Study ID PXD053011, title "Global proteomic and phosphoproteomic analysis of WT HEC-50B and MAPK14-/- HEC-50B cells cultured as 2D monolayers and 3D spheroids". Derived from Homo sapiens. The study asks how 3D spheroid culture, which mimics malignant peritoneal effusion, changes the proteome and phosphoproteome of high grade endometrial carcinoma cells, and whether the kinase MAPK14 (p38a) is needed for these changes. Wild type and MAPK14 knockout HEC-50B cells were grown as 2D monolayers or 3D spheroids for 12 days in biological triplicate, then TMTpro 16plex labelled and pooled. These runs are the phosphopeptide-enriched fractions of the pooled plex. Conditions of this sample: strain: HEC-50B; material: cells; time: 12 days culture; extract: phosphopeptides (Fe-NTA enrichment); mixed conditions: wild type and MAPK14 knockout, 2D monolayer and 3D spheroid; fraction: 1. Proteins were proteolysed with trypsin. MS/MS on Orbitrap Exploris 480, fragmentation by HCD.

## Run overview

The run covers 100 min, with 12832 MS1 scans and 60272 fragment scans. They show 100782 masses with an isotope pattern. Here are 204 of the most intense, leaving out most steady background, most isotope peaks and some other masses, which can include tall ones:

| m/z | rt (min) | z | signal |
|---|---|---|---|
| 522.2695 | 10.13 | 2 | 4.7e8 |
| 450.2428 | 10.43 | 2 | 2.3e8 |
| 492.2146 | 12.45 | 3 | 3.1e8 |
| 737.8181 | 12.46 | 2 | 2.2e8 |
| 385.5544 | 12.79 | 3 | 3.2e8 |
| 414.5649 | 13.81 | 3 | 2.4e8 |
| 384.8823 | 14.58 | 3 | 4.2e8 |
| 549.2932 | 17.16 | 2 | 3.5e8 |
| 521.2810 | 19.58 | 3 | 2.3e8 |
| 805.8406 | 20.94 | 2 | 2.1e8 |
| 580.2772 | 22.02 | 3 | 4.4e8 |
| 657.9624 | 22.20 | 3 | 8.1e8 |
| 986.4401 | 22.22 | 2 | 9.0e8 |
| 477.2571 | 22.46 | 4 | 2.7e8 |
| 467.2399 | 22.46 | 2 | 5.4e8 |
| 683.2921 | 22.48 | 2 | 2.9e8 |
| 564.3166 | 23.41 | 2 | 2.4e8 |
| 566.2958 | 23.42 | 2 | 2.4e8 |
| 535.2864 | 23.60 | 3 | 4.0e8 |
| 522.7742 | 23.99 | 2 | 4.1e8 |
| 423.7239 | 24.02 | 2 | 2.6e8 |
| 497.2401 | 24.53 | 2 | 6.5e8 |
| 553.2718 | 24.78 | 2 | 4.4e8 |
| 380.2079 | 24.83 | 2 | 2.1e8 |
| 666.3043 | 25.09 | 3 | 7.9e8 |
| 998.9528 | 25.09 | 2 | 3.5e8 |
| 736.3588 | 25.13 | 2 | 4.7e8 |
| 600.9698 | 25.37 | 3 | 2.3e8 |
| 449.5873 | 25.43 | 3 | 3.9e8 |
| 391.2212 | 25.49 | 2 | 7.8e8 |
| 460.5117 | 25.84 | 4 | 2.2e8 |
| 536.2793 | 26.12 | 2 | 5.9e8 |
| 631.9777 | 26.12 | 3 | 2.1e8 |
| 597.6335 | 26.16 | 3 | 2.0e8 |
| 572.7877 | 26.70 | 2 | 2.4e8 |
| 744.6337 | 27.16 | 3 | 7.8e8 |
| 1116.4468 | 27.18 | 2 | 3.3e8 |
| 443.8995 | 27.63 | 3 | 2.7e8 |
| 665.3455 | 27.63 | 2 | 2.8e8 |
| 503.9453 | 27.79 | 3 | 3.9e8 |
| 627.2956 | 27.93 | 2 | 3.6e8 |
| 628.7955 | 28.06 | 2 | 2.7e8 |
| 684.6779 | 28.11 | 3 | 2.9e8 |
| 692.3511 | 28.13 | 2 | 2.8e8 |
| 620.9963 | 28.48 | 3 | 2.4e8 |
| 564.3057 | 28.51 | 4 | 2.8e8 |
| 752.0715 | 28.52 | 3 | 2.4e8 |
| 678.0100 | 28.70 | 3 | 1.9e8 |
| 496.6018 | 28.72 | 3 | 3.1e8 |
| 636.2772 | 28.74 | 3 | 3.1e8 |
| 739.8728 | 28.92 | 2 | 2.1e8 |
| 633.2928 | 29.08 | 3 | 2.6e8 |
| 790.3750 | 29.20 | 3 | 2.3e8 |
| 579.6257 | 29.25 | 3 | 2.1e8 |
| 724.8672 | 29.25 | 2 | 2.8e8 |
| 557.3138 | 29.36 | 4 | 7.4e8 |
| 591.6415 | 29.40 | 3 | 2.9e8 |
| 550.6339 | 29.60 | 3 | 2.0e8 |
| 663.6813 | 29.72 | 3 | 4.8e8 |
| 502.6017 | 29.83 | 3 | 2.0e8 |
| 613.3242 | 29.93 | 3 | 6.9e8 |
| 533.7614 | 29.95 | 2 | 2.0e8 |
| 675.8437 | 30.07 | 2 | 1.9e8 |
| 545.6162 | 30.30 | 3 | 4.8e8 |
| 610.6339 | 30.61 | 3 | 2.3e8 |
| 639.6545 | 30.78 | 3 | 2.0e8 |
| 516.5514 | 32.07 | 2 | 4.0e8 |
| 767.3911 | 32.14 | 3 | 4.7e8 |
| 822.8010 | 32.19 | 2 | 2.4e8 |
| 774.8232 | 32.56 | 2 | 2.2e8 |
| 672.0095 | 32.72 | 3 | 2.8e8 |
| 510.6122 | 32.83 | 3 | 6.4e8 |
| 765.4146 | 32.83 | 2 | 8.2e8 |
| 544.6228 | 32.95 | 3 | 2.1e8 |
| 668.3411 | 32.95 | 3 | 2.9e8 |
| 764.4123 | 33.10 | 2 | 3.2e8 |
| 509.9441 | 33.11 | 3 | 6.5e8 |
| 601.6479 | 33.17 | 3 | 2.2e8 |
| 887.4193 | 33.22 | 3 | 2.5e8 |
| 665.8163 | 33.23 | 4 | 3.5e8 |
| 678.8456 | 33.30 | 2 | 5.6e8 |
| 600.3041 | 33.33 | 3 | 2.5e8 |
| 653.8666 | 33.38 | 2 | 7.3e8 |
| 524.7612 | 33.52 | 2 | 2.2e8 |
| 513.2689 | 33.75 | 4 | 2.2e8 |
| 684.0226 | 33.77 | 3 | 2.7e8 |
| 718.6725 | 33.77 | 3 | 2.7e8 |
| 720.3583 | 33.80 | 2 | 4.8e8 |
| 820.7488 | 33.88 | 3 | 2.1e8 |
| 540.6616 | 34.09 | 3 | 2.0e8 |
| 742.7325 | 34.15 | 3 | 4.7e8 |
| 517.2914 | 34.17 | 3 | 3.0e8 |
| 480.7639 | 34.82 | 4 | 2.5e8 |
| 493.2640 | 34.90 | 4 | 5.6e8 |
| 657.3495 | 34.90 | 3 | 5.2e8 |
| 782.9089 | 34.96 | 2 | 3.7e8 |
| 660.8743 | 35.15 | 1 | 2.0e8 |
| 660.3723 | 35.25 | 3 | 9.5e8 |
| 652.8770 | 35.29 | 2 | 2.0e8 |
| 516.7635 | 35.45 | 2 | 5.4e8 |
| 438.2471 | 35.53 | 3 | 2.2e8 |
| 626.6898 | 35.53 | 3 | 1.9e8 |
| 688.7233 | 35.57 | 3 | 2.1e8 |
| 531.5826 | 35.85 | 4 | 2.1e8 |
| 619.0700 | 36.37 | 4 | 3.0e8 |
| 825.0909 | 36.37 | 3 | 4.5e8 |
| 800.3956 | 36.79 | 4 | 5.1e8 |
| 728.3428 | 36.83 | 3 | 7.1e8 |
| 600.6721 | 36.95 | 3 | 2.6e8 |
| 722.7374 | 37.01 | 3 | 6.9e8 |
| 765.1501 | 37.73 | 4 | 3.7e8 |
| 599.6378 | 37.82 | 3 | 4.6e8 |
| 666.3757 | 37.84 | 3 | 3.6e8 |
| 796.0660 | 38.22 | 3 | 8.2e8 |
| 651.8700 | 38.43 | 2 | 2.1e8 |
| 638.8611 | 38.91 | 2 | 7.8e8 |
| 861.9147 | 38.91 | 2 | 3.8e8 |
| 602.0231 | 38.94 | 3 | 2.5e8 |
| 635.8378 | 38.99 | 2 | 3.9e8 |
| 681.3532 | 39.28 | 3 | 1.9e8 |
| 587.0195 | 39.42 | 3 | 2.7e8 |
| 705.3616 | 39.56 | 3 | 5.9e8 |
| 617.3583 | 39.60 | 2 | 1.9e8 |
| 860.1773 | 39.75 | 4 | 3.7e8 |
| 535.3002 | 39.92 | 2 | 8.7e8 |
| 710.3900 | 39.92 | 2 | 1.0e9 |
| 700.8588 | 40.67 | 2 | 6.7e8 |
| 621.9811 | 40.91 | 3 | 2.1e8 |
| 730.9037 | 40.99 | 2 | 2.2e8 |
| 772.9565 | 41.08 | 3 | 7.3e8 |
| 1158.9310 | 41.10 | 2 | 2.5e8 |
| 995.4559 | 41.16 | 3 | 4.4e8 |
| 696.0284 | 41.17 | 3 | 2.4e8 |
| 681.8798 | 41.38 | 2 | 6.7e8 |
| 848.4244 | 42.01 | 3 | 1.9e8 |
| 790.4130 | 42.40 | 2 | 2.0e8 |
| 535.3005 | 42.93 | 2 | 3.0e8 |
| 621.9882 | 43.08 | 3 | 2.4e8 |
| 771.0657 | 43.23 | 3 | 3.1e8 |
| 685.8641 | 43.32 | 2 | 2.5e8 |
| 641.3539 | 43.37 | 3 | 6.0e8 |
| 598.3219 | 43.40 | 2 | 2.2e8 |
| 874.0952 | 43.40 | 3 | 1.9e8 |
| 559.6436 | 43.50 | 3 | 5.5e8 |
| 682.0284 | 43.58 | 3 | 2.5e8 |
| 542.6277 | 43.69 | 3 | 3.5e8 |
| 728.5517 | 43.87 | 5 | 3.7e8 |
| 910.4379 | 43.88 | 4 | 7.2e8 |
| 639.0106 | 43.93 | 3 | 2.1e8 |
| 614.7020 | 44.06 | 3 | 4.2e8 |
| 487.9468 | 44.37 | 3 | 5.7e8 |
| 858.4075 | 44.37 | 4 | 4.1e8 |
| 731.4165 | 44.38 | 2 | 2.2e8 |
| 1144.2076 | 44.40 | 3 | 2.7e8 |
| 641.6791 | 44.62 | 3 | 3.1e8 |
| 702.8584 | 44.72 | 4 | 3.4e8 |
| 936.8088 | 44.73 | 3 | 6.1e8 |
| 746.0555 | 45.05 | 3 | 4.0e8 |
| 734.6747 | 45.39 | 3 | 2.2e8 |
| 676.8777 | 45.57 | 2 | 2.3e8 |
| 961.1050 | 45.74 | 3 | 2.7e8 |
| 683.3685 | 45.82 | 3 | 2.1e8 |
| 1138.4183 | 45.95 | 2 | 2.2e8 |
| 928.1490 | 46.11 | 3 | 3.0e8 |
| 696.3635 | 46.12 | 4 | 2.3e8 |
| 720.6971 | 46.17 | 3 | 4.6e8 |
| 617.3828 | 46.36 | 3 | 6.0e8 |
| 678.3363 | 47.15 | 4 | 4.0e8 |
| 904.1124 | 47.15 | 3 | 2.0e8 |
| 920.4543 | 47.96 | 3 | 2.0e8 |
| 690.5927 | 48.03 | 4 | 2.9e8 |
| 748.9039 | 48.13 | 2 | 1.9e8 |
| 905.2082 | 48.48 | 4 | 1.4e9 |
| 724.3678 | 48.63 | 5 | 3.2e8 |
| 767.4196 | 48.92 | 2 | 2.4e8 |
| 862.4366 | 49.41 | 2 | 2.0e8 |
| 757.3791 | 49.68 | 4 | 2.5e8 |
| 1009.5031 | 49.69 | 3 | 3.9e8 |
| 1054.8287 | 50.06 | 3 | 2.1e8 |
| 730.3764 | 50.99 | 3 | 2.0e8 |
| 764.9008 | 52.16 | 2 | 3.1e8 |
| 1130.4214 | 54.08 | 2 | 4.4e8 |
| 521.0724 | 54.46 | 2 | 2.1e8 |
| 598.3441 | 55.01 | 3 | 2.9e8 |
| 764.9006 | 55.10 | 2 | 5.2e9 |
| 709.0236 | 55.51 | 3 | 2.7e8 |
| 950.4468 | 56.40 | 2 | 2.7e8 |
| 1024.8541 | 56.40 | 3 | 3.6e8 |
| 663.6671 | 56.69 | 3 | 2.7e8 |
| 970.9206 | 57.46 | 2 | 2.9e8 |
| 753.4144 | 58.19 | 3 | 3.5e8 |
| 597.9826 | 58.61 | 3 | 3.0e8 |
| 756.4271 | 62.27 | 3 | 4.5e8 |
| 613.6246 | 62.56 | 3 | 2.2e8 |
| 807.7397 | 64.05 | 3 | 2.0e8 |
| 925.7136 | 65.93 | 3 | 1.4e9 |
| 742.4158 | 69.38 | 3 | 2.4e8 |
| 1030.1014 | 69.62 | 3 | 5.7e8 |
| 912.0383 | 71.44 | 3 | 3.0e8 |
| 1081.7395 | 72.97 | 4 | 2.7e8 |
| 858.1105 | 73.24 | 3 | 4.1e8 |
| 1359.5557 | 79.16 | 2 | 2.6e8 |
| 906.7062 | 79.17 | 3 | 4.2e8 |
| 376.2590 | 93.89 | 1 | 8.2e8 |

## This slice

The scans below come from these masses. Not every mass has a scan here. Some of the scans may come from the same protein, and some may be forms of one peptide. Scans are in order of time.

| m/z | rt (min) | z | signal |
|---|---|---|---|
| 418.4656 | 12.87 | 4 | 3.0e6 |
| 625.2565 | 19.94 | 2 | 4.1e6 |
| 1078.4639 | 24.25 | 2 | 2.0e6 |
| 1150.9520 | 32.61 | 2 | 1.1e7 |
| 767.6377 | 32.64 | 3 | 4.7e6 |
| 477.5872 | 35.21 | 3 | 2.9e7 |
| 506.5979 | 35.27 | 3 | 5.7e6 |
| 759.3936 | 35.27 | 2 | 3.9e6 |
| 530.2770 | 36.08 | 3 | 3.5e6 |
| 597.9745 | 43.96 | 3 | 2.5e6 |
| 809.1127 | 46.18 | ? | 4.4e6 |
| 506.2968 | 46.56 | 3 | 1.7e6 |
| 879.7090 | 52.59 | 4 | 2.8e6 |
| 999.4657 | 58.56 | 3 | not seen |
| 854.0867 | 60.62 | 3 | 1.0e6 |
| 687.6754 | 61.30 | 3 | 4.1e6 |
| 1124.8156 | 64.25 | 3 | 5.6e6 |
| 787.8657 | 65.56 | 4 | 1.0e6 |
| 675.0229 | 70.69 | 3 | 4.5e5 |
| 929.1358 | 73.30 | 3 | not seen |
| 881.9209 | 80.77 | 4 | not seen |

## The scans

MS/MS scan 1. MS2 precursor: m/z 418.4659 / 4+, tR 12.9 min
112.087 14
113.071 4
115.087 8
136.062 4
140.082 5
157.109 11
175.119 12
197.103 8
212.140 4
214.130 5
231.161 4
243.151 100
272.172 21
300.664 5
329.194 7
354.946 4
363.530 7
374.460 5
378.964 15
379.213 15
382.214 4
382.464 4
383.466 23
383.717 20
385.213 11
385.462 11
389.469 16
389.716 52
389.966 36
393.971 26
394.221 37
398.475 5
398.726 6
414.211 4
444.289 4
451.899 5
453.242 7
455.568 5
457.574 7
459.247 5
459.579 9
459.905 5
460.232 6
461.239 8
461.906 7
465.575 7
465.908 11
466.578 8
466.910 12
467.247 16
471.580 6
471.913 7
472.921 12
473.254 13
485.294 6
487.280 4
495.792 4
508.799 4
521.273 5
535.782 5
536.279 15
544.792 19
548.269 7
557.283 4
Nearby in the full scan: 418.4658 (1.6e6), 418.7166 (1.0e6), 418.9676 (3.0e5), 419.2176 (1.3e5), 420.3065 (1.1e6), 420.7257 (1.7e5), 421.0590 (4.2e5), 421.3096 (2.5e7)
Proposed peptide: (tmtpro)-RASS(ph)REDGRPR (0.55); or (tmtpro)-RAS(ph)SREDGRPR (0.45)
Source protein: A-kinase anchor protein 17A (AKAP17A, Q02040)
Labelled peaks, taking the likeliest candidate: {"y4++": 243.151, "prec-H3PO4++++ 13C": 394.221, "prec-H3PO4++++": 393.971, "y2": 272.172, "b7-H3PO4++": 544.792, "Imm-R-NH3": 112.087, "y1": 175.119, "y1-H2O": 157.109, "y4": 485.294, "y5++": 300.664, "b1++": 231.161, "prec-NH3++++": 414.211, "b6-H3PO4++": 487.280}

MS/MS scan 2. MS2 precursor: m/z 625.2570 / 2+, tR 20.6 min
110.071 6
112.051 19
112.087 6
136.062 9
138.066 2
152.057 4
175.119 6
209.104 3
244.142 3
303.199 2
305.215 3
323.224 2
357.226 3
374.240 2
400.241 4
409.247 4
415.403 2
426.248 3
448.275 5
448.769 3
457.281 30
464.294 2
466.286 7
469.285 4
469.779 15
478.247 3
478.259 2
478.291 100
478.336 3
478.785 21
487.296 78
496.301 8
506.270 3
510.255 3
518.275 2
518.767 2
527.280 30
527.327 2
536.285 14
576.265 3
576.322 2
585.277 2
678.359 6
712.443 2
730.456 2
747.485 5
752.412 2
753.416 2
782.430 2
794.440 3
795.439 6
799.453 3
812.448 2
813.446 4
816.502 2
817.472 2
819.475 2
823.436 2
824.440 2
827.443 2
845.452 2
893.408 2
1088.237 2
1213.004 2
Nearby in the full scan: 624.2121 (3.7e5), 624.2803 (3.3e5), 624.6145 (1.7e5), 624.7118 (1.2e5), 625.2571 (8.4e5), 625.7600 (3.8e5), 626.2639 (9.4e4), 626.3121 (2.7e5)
Proposed peptide: no peptide assigned

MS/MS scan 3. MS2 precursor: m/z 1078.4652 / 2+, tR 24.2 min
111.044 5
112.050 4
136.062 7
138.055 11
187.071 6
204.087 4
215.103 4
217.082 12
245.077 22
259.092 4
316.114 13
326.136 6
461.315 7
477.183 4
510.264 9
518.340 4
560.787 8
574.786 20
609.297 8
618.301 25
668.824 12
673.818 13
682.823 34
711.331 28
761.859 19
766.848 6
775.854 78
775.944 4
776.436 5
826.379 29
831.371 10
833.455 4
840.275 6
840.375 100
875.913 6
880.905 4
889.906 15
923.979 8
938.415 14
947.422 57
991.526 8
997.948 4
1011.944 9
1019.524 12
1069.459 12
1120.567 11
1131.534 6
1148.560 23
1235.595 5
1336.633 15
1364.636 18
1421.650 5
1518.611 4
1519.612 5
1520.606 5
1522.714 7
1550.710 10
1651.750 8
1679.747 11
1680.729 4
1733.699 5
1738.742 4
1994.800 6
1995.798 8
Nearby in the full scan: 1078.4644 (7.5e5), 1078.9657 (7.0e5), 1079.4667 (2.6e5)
Proposed peptide: (tmtpro)-RGGGSGGGEESEGEEVDED (0.99)
Source protein: Transcriptional regulator protein Pur-beta (PURB, Q96QR8)
Labelled peaks: {"b15++": 840.375, "b14++": 775.854, "b17++": 947.422, "b12++": 682.823, "b13++": 711.331, "b11++": 618.301, "b10": 1148.560, "y2-H2O": 245.077, "b10++": 574.786, "b12": 1364.636, "b16++": 889.906, "a12": 1336.633, "b17-H2O++": 938.415, "internal GEE": 316.114, "b12-H2O++": 673.818, "prec-H2O++": 1069.459, "b9": 1019.524, "internal ES": 217.082, "a10": 1120.567, "b15": 1679.747, "b15-H2O++": 831.371, "b14": 1550.710, "b18++": 1011.944, "b9++": 510.264, "a9": 991.526, "a15": 1651.750, "b11-H2O++": 609.297, "b1": 461.315, "a14": 1522.714, "internal GE": 187.071, "b10-NH3": 1131.534, "b14-H2O++": 766.848, "b6": 776.436, "b13": 1421.650, "b11": 1235.595, "b2": 518.340, "internal EE": 259.092, "b7": 833.455, "b16-H2O++": 880.905, "y4": 477.183, "internal VD": 215.103}

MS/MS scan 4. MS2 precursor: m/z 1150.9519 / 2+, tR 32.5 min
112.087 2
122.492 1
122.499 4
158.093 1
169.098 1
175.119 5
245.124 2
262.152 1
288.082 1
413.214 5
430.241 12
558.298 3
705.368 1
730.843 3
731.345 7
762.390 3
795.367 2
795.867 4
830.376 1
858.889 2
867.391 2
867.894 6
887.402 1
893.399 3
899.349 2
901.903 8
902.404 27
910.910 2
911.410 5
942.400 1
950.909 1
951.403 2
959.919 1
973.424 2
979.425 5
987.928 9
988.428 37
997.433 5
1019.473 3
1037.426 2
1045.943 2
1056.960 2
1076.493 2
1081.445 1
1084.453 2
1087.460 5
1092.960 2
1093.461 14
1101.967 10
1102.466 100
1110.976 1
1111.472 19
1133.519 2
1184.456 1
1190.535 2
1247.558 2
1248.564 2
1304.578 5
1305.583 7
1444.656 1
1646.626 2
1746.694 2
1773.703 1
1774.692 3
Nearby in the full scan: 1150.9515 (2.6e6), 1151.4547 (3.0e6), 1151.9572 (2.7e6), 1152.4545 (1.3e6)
Proposed peptide: (ac)-ADGDS(ph)GSERGGGGGPC(cam)GFQPASR (0.90); or (ac)-ADGDSGS(ph)ERGGGGGPC(cam)GFQPASR (0.10)
Source protein: Transcriptional regulator protein Pur-beta (PURB, Q96QR8)
Labelled peaks, taking the likeliest candidate: {"y4": 430.241, "prec-H3PO4++": 1101.967, "y21-H3PO4++": 987.928, "y19-H3PO4++": 901.903, "y14 13C": 1305.583, "y14": 1304.578, "y4-NH3": 413.214, "y1": 175.119, "y15++": 730.843, "y7": 762.390, "y5": 558.298, "y9": 1019.473, "y16++": 795.367, "b9-H3PO4": 899.349, "y18++": 867.391, "y11": 1133.519, "Imm-R-NH3": 112.087, "y2-NH3": 245.124, "y10": 1076.493, "y12": 1190.535, "y13": 1247.558, "y6": 705.368, "y1-NH3": 158.093, "y2": 262.152, "internal DGD": 288.082, "b14-H3PO4": 1184.456, "b19-H3PO4": 1773.703}

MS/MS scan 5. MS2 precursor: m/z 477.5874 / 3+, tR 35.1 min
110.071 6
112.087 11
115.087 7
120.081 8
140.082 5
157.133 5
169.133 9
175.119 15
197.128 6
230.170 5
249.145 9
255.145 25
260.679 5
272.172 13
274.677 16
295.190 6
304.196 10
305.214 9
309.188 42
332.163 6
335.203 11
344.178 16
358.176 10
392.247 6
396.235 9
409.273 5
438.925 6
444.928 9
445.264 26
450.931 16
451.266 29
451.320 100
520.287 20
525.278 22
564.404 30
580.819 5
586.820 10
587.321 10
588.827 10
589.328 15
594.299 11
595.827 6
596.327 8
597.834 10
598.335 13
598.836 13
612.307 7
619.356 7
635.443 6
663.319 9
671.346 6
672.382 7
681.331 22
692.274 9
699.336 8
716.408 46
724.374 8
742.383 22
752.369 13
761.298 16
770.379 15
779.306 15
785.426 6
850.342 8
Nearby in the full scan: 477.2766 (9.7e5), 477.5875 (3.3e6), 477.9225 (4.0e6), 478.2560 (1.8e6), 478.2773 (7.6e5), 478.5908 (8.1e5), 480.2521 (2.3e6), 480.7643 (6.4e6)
Proposed peptide: (tmtpro)-SRS(ph)PVFTPR (0.99)
Source protein: Isoform 3 of Guanine nucleotide exchange factor VAV2 (VAV2, P52735-3)
Labelled peaks: {"y6": 716.408, "b3-H3PO4++": 309.188, "y2-NH3": 255.145, "y4": 520.287, "b2++": 274.677, "y1": 175.119, "y2": 272.172, "Imm-R-NH3": 112.087, "b3++": 358.176, "whole tag": 305.214, "prec-H3PO4+++": 444.928, "Imm-F": 120.081, "y5": 619.356, "y7-H3PO4": 785.426, "b1": 392.247}

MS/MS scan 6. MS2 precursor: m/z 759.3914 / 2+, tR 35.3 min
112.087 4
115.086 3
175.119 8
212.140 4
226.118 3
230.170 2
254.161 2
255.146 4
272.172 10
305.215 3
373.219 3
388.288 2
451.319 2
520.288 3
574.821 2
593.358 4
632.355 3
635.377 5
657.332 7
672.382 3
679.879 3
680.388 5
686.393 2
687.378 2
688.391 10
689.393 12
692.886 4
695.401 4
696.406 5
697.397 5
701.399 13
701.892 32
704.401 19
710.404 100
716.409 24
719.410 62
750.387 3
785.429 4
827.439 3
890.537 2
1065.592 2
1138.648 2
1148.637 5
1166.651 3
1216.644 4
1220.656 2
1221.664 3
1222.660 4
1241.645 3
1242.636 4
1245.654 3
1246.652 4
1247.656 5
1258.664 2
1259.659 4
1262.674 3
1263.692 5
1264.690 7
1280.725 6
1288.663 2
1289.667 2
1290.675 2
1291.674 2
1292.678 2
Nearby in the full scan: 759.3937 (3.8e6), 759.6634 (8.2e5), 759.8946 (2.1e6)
Against scan 5, the neutral mass is about 87.03 Da heavier. Shared peaks include that scan's y1, y2, y4 and y6.
Proposed peptide: (tmtpro)-SSRS(ph)PVFTPR (0.99)
Source protein: Isoform 3 of Guanine nucleotide exchange factor VAV2 (VAV2, P52735-3)
Labelled peaks: {"prec-H3PO4++": 710.404, "y6": 716.409, "b4-H3PO4": 704.401, "y2": 272.172, "y1": 175.119, "b8-H3PO4": 1148.637, "b3": 635.377, "y2-NH3": 255.146, "y7-H3PO4": 785.429, "Imm-R-NH3": 112.087, "y3": 373.219, "y4": 520.288, "whole tag": 305.215, "prec-H2O++": 750.387, "b8-H3PO4++": 574.821, "y2-H2O": 254.161}

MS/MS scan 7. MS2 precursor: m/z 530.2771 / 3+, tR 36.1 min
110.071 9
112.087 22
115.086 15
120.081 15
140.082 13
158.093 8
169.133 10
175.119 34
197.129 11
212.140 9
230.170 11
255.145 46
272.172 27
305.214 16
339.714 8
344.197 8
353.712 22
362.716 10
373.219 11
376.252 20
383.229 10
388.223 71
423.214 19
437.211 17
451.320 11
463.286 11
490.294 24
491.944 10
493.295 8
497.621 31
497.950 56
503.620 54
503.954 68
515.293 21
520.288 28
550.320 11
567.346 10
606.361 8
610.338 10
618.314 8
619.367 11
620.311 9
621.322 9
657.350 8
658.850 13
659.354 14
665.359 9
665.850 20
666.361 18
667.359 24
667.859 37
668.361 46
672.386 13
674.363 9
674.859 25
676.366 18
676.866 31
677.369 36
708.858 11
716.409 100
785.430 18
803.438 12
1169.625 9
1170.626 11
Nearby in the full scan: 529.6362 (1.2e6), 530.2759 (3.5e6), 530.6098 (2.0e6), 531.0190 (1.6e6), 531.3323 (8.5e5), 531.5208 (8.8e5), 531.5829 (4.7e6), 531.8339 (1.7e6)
Compared with scan 6, the neutral mass is about 71.04 Da heavier. Recurring here: scan 6's y1, y2, y3, y4 and y6.
Proposed peptide: (tmtpro)-ASSRS(ph)PVFTPR (0.98)
Source protein: Isoform 3 of Guanine nucleotide exchange factor VAV2 (VAV2, P52735-3)
Labelled peaks: {"y6": 716.409, "b5-H3PO4++": 388.223, "y2-NH3": 255.145, "y1": 175.119, "prec-H3PO4+++": 497.621, "y4": 520.288, "y2": 272.172, "b4++": 353.712, "Imm-R-NH3": 112.087, "b1": 376.252, "y7-H3PO4": 785.430, "b5++": 437.211, "whole tag": 305.214, "Imm-F": 120.081, "y3": 373.219, "b3": 550.320, "b2": 463.286, "b9-H3PO4++": 610.338, "internal PVF": 344.197, "y1-NH3": 158.093}

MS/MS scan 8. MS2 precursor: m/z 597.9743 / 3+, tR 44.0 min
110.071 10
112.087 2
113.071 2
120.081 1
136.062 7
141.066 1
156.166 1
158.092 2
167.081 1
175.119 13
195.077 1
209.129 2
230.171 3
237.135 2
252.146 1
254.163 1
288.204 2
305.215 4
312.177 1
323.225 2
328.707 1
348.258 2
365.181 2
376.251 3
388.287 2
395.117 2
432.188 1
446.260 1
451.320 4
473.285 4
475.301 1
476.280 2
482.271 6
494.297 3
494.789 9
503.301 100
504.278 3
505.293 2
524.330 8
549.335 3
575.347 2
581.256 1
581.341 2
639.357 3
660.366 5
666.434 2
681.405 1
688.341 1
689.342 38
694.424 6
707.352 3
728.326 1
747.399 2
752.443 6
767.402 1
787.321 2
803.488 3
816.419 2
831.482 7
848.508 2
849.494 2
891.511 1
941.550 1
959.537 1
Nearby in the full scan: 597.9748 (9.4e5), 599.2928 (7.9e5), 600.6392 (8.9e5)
Proposed peptide: (tmtpro)-AES(ph)DPRLDVLHR (0.99)
Source protein: Centrosome-associated protein 350 (CEP350, Q5VT06)
Labelled peaks: {"y8++": 503.301, "b4-H3PO4": 689.342, "y1": 175.119, "Imm-H": 110.071, "y8-NH3++": 494.789, "y4": 524.330, "internal DPRL": 482.271, "internal PRLDVL": 694.424, "y6": 752.443, "whole tag": 305.215, "b1": 376.251, "y8-H2O++": 494.297, "y5": 639.357, "internal PRLDV": 581.341, "y1-NH3": 158.092, "b4": 787.321, "Imm-R-NH3": 112.087, "b2": 505.293, "a1": 348.258, "internal PR": 254.163, "y7-NH3++": 446.260, "y7-NH3": 891.511, "y2": 312.177}

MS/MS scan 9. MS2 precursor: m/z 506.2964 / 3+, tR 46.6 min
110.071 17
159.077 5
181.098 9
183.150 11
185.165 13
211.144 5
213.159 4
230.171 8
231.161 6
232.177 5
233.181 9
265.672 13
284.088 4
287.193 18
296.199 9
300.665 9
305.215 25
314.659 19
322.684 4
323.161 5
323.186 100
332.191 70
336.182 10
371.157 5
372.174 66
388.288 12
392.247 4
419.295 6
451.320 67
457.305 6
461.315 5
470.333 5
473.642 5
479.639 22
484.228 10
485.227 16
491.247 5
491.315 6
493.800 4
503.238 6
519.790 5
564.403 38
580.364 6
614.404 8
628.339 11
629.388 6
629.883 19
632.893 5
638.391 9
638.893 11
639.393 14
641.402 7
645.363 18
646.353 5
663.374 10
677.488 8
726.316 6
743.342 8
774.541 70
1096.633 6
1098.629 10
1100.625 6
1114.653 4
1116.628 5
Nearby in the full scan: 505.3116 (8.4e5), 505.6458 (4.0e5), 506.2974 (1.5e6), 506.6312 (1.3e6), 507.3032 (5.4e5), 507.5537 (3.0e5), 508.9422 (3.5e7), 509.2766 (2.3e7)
Proposed peptide: (tmtpro)-RS(ph)DPLLK(tmtpro) (0.99)
Source protein: Protocadherin gamma-C3 (PCDHGC3, Q9UN70)
Labelled peaks: {"b3-H3PO4++": 323.186, "y4": 774.541, "y1": 451.320, "b3++": 372.174, "y2": 564.403, "whole tag": 305.215, "b2++": 314.659, "b3-H3PO4": 645.363, "b2-H3PO4++": 265.672, "internal PL-CO": 183.150, "y3": 677.488, "b3": 743.342, "b3-NH3": 726.316, "b1++": 231.161, "internal PL": 211.144, "prec-H3PO4+++": 473.642, "b1": 461.315}

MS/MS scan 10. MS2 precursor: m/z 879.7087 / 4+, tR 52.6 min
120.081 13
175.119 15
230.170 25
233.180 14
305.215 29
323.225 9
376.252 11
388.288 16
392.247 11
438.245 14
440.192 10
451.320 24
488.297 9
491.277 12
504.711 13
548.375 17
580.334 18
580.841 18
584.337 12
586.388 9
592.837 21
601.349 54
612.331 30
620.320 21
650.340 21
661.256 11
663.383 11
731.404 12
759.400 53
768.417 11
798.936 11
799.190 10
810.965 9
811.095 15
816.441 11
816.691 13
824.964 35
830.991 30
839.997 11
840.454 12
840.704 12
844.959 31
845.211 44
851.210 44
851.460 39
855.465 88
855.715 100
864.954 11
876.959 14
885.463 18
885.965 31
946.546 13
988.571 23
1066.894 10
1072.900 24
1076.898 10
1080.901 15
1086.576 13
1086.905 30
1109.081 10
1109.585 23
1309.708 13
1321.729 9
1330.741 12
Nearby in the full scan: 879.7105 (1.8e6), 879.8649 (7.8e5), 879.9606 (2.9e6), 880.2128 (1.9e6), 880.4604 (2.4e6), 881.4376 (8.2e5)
Proposed peptide: (tmtpro)-SGYFPSSSVK(tmtpro)PC(cam)PVDGRPPISRPPS(ph)R (0.85); or (tmtpro)-SGYFPSSSVK(tmtpro)PC(cam)PVDGRPPIS(ph)RPPSR (0.05)
Source protein: Isoform 3 of Guanine nucleotide exchange factor VAV2 (VAV2, P52735-3) (or a close relative)
Labelled peaks, taking the likeliest candidate: {"y11-H3PO4++": 601.349, "b4": 759.400, "b10++": 824.964, "y16-H3PO4++ 13C": 885.965, "b3": 612.331, "whole tag": 305.215, "b15++ 13C": 1109.585, "y9-H3PO4": 988.571, "y11++": 650.340, "y16-H3PO4++": 885.463, "y1": 175.119, "y4-H3PO4": 438.245, "Imm-F": 120.081, "a4": 731.404, "a3": 584.337, "b1": 392.247, "b15++": 1109.081}

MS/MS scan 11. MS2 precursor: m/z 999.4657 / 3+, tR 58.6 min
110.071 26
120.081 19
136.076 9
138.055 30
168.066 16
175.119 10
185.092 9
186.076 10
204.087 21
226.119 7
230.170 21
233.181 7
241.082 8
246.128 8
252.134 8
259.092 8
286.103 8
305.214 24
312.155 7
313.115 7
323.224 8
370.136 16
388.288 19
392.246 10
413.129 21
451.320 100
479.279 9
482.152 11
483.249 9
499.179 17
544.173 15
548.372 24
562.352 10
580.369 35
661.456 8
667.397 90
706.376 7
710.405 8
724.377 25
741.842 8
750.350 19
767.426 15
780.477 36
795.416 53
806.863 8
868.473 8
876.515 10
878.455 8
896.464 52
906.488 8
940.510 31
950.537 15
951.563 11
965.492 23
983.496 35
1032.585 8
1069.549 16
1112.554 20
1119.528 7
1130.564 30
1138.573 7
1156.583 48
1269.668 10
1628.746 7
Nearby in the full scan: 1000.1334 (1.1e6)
Proposed peptide: (tmtpro)-SSTSGATSFGS(ph)NEEISEC(cam)LSEK(tmtpro) at M+1 (0.98)
Source protein: Centrosome-associated protein 350 (CEP350, Q5VT06)
Labelled peaks: {"y1": 451.320, "y3": 667.397, "b6": 795.416, "b7": 896.464, "y7": 1156.583, "y4": 780.477, "b8": 983.496, "y5": 940.510, "b9": 1130.564, "b5": 724.377, "whole tag": 305.214, "b8-H2O": 965.492, "b9-H2O": 1112.554, "Imm-F": 120.081, "y6": 1069.549, "a6": 767.426, "b1": 392.246, "y2-H2O": 562.352, "y8": 1269.668, "b2": 479.279, "internal EE": 259.092, "b7-H2O": 878.455, "a7": 868.473, "internal EE-H2O": 241.082, "b14-H3PO4": 1628.746, "y7-H2O": 1138.573}

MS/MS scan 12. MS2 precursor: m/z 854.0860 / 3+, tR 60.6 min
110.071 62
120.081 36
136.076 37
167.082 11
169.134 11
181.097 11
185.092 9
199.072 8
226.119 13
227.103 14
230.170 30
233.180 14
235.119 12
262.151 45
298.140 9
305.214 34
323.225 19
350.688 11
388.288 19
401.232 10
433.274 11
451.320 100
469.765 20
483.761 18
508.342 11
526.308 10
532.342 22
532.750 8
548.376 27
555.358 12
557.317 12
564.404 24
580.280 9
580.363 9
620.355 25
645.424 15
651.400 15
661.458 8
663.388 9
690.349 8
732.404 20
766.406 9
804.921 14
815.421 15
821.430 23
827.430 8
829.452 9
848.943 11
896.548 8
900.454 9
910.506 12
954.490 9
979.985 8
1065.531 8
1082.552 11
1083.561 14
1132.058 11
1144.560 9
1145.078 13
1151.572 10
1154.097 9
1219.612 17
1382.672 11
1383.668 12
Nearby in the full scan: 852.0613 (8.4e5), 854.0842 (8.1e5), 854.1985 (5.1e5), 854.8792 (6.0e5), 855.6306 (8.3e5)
Proposed peptide: (tmtpro)-GGLMS(ph)PHLYHQVYLTTDSR at M+1 (0.99)
Source protein: Protocadherin gamma-C3 (PCDHGC3, Q9UN70)
Labelled peaks: {"Imm-H": 110.071, "y2": 262.151, "Imm-Y": 136.076, "whole tag": 305.214, "b3": 532.342, "b5-H3PO4": 732.404, "b7-H3PO4++": 483.761, "y10": 1219.612, "y9 13C": 1083.561, "y11 13C": 1383.668, "y9": 1082.552, "y11": 1382.672, "b4": 663.388, "y8": 954.490, "b6-H3PO4": 829.452, "b7++": 532.750, "y9-NH3": 1065.531}

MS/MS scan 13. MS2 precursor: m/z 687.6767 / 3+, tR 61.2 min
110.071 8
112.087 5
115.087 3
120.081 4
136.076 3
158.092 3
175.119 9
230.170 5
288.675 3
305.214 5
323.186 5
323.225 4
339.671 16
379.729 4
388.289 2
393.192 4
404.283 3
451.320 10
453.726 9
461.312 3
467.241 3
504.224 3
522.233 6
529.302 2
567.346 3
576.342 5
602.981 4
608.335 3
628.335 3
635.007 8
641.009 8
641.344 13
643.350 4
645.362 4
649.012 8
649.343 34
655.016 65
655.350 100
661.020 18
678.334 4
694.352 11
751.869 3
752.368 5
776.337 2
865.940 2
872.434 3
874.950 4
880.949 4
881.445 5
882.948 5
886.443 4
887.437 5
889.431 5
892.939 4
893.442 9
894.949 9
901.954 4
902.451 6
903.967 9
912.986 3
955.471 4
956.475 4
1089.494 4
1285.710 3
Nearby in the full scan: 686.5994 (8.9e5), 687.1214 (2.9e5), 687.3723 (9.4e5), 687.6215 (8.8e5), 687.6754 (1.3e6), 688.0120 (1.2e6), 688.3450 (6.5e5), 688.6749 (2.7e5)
Proposed peptide: (tmtpro)-RDS(ph)IVAELDREMSR (0.99)
Source protein: Coatomer subunit epsilon (COPE, O14579)
Labelled peaks: {"prec-H3PO4+++ 13C": 655.350, "prec-H3PO4+++": 655.016, "y5++": 339.671, "y12-H3PO4++": 694.352, "y1": 175.119, "y7++": 453.726, "y4": 522.233, "b2": 576.342, "Imm-R-NH3": 112.087, "whole tag": 305.214, "b3-H3PO4++": 323.186, "y9-NH3": 1089.494, "y3": 393.192, "y5": 678.334, "b4-H3PO4++": 379.729, "b3-H3PO4": 645.362, "b2++": 288.675, "y4-H2O": 504.224, "b9-H3PO4": 1285.710, "b1": 461.312, "y1-NH3": 158.092, "y13-H3PO4++": 751.869, "b7-H3PO4++": 529.302, "y6-NH3": 776.337}

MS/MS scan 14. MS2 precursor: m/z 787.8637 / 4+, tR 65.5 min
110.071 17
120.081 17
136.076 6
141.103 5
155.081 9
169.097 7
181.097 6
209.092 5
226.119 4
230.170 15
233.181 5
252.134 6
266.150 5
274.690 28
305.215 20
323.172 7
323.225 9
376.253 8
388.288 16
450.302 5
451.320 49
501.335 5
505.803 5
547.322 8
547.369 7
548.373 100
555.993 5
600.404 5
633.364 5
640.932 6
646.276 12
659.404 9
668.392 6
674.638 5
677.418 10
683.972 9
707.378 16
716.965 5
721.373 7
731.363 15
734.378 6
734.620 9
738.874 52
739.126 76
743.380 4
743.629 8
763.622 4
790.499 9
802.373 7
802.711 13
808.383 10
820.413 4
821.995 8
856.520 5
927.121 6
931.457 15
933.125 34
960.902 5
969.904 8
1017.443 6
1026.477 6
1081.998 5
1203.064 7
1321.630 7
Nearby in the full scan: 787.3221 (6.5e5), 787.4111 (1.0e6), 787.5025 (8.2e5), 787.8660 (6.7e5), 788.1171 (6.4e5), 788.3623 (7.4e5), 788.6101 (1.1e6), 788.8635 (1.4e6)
Proposed peptide: not identified

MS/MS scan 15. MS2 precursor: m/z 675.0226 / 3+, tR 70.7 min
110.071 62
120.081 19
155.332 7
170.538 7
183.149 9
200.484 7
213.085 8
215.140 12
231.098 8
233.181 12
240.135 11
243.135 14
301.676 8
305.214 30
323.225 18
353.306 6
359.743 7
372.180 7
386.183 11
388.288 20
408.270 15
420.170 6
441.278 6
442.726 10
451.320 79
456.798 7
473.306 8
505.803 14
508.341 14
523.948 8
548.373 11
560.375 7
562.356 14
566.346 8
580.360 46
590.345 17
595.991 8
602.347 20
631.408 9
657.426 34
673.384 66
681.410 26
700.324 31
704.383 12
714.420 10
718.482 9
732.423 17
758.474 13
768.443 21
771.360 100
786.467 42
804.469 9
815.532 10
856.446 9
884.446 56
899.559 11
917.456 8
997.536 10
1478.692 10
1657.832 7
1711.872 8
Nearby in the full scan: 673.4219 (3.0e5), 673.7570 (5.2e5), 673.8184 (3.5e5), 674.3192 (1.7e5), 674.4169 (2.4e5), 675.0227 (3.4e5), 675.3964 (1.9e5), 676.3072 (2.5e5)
Proposed peptide: (tmtpro)-S(ph)VEAILEESTEK(tmtpro) (0.99)
Source protein: Ubiquitin carboxyl-terminal hydrolase 47 (USP47, Q96K76)
Labelled peaks: {"b4": 771.360, "y1": 451.320, "b4-H3PO4": 673.384, "b5": 884.446, "y2": 580.360, "b5-H3PO4": 786.467, "b3": 700.324, "whole tag": 305.214, "y3": 681.410, "y4": 768.443, "b3-H3PO4": 602.347, "internal LE": 243.135, "y2-H2O": 562.356, "internal LE-CO": 215.140, "b6-H3PO4": 899.559, "b6": 997.536, "a5": 856.446, "b2-H3PO4": 473.306, "internal TE": 231.098, "internal TE-H2O": 213.085}

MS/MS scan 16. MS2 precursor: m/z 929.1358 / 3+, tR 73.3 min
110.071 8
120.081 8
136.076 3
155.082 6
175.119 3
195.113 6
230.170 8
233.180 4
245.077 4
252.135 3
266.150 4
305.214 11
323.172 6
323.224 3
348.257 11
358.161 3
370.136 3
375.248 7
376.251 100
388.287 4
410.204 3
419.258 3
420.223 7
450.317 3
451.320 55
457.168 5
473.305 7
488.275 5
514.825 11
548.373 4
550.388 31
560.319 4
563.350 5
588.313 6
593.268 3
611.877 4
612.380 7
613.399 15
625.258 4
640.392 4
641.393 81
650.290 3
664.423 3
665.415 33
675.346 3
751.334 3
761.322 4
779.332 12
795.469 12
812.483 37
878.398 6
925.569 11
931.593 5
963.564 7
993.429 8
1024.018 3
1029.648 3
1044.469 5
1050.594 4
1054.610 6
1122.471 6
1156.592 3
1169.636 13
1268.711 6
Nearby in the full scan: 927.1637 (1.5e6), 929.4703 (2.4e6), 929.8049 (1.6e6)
Proposed peptide: (tmtpro)-APPAPGPASGGS(ph)GEVDELFDVK(tmtpro) (0.90); or (tmtpro)-APPAPGPAS(ph)GGSGEVDELFDVK(tmtpro) (0.10)
Source protein: Coatomer subunit epsilon (COPE, O14579)
Labelled peaks, taking the likeliest candidate: {"b1": 376.251, "b4": 641.393, "y1": 451.320, "y4": 812.483, "y3": 665.415, "y2": 550.388, "a4": 613.399, "y7": 1169.636, "b6": 795.469, "y5": 925.569, "whole tag": 305.214, "a1": 348.257, "Imm-F": 120.081, "internal PPAPG": 420.223, "b2": 473.305, "b8": 963.564, "y8": 1268.711, "internal PAPG": 323.172, "internal PG": 155.082, "y6": 1054.610, "internal PP": 195.113, "b9": 1050.594, "internal PPA": 266.150, "internal DE": 245.077, "internal PGPAS": 410.204, "y21-H3PO4++": 1156.592, "internal DEL": 358.161, "internal PGP": 252.135, "y18-H3PO4++": 1024.018}

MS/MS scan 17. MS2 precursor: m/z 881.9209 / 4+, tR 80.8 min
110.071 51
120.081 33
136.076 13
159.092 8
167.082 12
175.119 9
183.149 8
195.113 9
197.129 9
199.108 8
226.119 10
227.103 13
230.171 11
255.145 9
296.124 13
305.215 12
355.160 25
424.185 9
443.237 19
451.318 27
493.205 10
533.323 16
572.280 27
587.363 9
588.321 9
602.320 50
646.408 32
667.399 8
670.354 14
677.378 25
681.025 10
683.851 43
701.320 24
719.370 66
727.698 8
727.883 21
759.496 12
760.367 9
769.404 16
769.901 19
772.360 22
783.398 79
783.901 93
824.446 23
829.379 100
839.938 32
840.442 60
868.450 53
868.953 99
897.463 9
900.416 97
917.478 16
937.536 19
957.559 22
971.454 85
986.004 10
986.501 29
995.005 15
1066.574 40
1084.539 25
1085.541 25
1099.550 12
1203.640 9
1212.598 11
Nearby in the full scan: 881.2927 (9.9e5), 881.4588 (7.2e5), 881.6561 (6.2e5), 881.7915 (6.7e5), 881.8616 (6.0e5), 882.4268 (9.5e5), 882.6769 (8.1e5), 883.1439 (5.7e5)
Proposed peptide: (tmtpro)-SLGDFIEHYAQLGPSS(ph)PEQLAAGAEEGGGPR (0.85); or (tmtpro)-SLGDFIEHYAQLGPS(ph)SPEQLAAGAEEGGGPR (0.15)
Source protein: Transcriptional regulator protein Pur-beta (PURB, Q96QR8)
Labelled peaks, taking the likeliest candidate: {"y9": 829.379, "b13++ 13C": 868.953, "y10": 900.416, "b11++ 13C": 783.901, "y11": 971.454, "b11++": 783.398, "b10++": 719.370, "b12++ 13C": 840.442, "b13++": 868.450, "Imm-H": 110.071, "b8++": 602.320, "b9++": 683.851, "b7": 1066.574, "Imm-F": 120.081, "b12++": 839.938, "y6": 572.280, "y12 13C": 1085.541, "b4": 677.378, "internal PEQ": 355.160, "y12": 1084.539, "y7": 701.320, "b5": 824.446, "y8": 772.360, "y5": 443.237, "b6": 937.536, "b16-H3PO4++": 995.005, "internal PE": 227.103, "Imm-Y": 136.076, "whole tag": 305.215, "y13": 1212.598, "b8": 1203.640, "y2-NH3": 255.145, "y1": 175.119, "internal PE-CO": 199.108}

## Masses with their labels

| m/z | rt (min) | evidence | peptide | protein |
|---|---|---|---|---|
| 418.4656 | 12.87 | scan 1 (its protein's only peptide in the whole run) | (tmtpro)-RASS(ph)REDGRPR (site uncertain) | AKAP17A (rests on one peptide) |
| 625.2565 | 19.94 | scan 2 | unassigned | - |
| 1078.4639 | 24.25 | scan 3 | (tmtpro)-RGGGSGGGEESEGEEVDED | PURB |
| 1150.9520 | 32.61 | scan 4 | (ac)-ADGDS(ph)GSERGGGGGPC(cam)GFQPASR (site uncertain) | PURB |
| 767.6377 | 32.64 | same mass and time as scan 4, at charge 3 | (ac)-ADGDS(ph)GSERGGGGGPC(cam)GFQPASR (site uncertain) | PURB |
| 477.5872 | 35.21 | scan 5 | (tmtpro)-SRS(ph)PVFTPR | VAV2 |
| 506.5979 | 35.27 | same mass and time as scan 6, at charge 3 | (tmtpro)-SSRS(ph)PVFTPR | VAV2 |
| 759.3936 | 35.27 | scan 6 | (tmtpro)-SSRS(ph)PVFTPR | VAV2 |
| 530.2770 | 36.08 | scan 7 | (tmtpro)-ASSRS(ph)PVFTPR | VAV2 |
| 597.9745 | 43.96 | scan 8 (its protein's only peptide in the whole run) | (tmtpro)-AES(ph)DPRLDVLHR | CEP350 (rests on one peptide) |
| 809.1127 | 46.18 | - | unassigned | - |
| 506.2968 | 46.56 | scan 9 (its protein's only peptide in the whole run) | (tmtpro)-RS(ph)DPLLK(tmtpro) | PCDHGC3 (rests on one peptide) |
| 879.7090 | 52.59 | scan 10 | (tmtpro)-SGYFPSSSVK(tmtpro)PC(cam)PVDGRPPISRPPS(ph)R (site uncertain) | VAV2 (or a close relative) |
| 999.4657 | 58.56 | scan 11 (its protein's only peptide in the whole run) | (tmtpro)-SSTSGATSFGS(ph)NEEISEC(cam)LSEK(tmtpro) at M+1 | CEP350 (rests on one peptide) |
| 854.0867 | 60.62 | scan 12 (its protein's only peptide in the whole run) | (tmtpro)-GGLMS(ph)PHLYHQVYLTTDSR at M+1 | PCDHGC3 (rests on one peptide) |
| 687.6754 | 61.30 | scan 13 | (tmtpro)-RDS(ph)IVAELDREMSR | COPE |
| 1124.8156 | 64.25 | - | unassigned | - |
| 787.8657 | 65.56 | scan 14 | unassigned | - |
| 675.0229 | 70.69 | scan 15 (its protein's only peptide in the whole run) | (tmtpro)-S(ph)VEAILEESTEK(tmtpro) | USP47 (rests on one peptide) |
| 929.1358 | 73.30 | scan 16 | (tmtpro)-APPAPGPASGGS(ph)GEVDELFDVK(tmtpro) (site uncertain) | COPE |
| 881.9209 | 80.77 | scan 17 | (tmtpro)-SLGDFIEHYAQLGPSS(ph)PEQLAAGAEEGGGPR (site uncertain) | PURB |

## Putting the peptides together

- Scans 3, 4 and 17: 3 peptides of Transcriptional regulator protein Pur-beta (PURB, Q96QR8). These scans cover residues 2-24, 86-116 and 294-312 of its 312 residues.
- Scans 5, 6, 7 and 10: 4 peptides of Isoform 3 of Guanine nucleotide exchange factor VAV2 (VAV2, P52735-3). These scans cover residues 629-654 and 767-777 of its 839 residues. 1 of the peptides could also come from a close relative.
- Scans 8 and 11: 2 peptides of Centrosome-associated protein 350 (CEP350, Q5VT06). These scans cover residues 471-482 and 2421-2442 of its 3117 residues.
- Scans 9 and 12: 2 peptides of Protocadherin gamma-C3 (PCDHGC3, Q9UN70). These scans cover residues 749-774 of its 934 residues.
- Scans 13 and 16: 2 peptides of Coatomer subunit epsilon (COPE, O14579). These scans cover residues 2-23 and 97-110 of its 308 residues.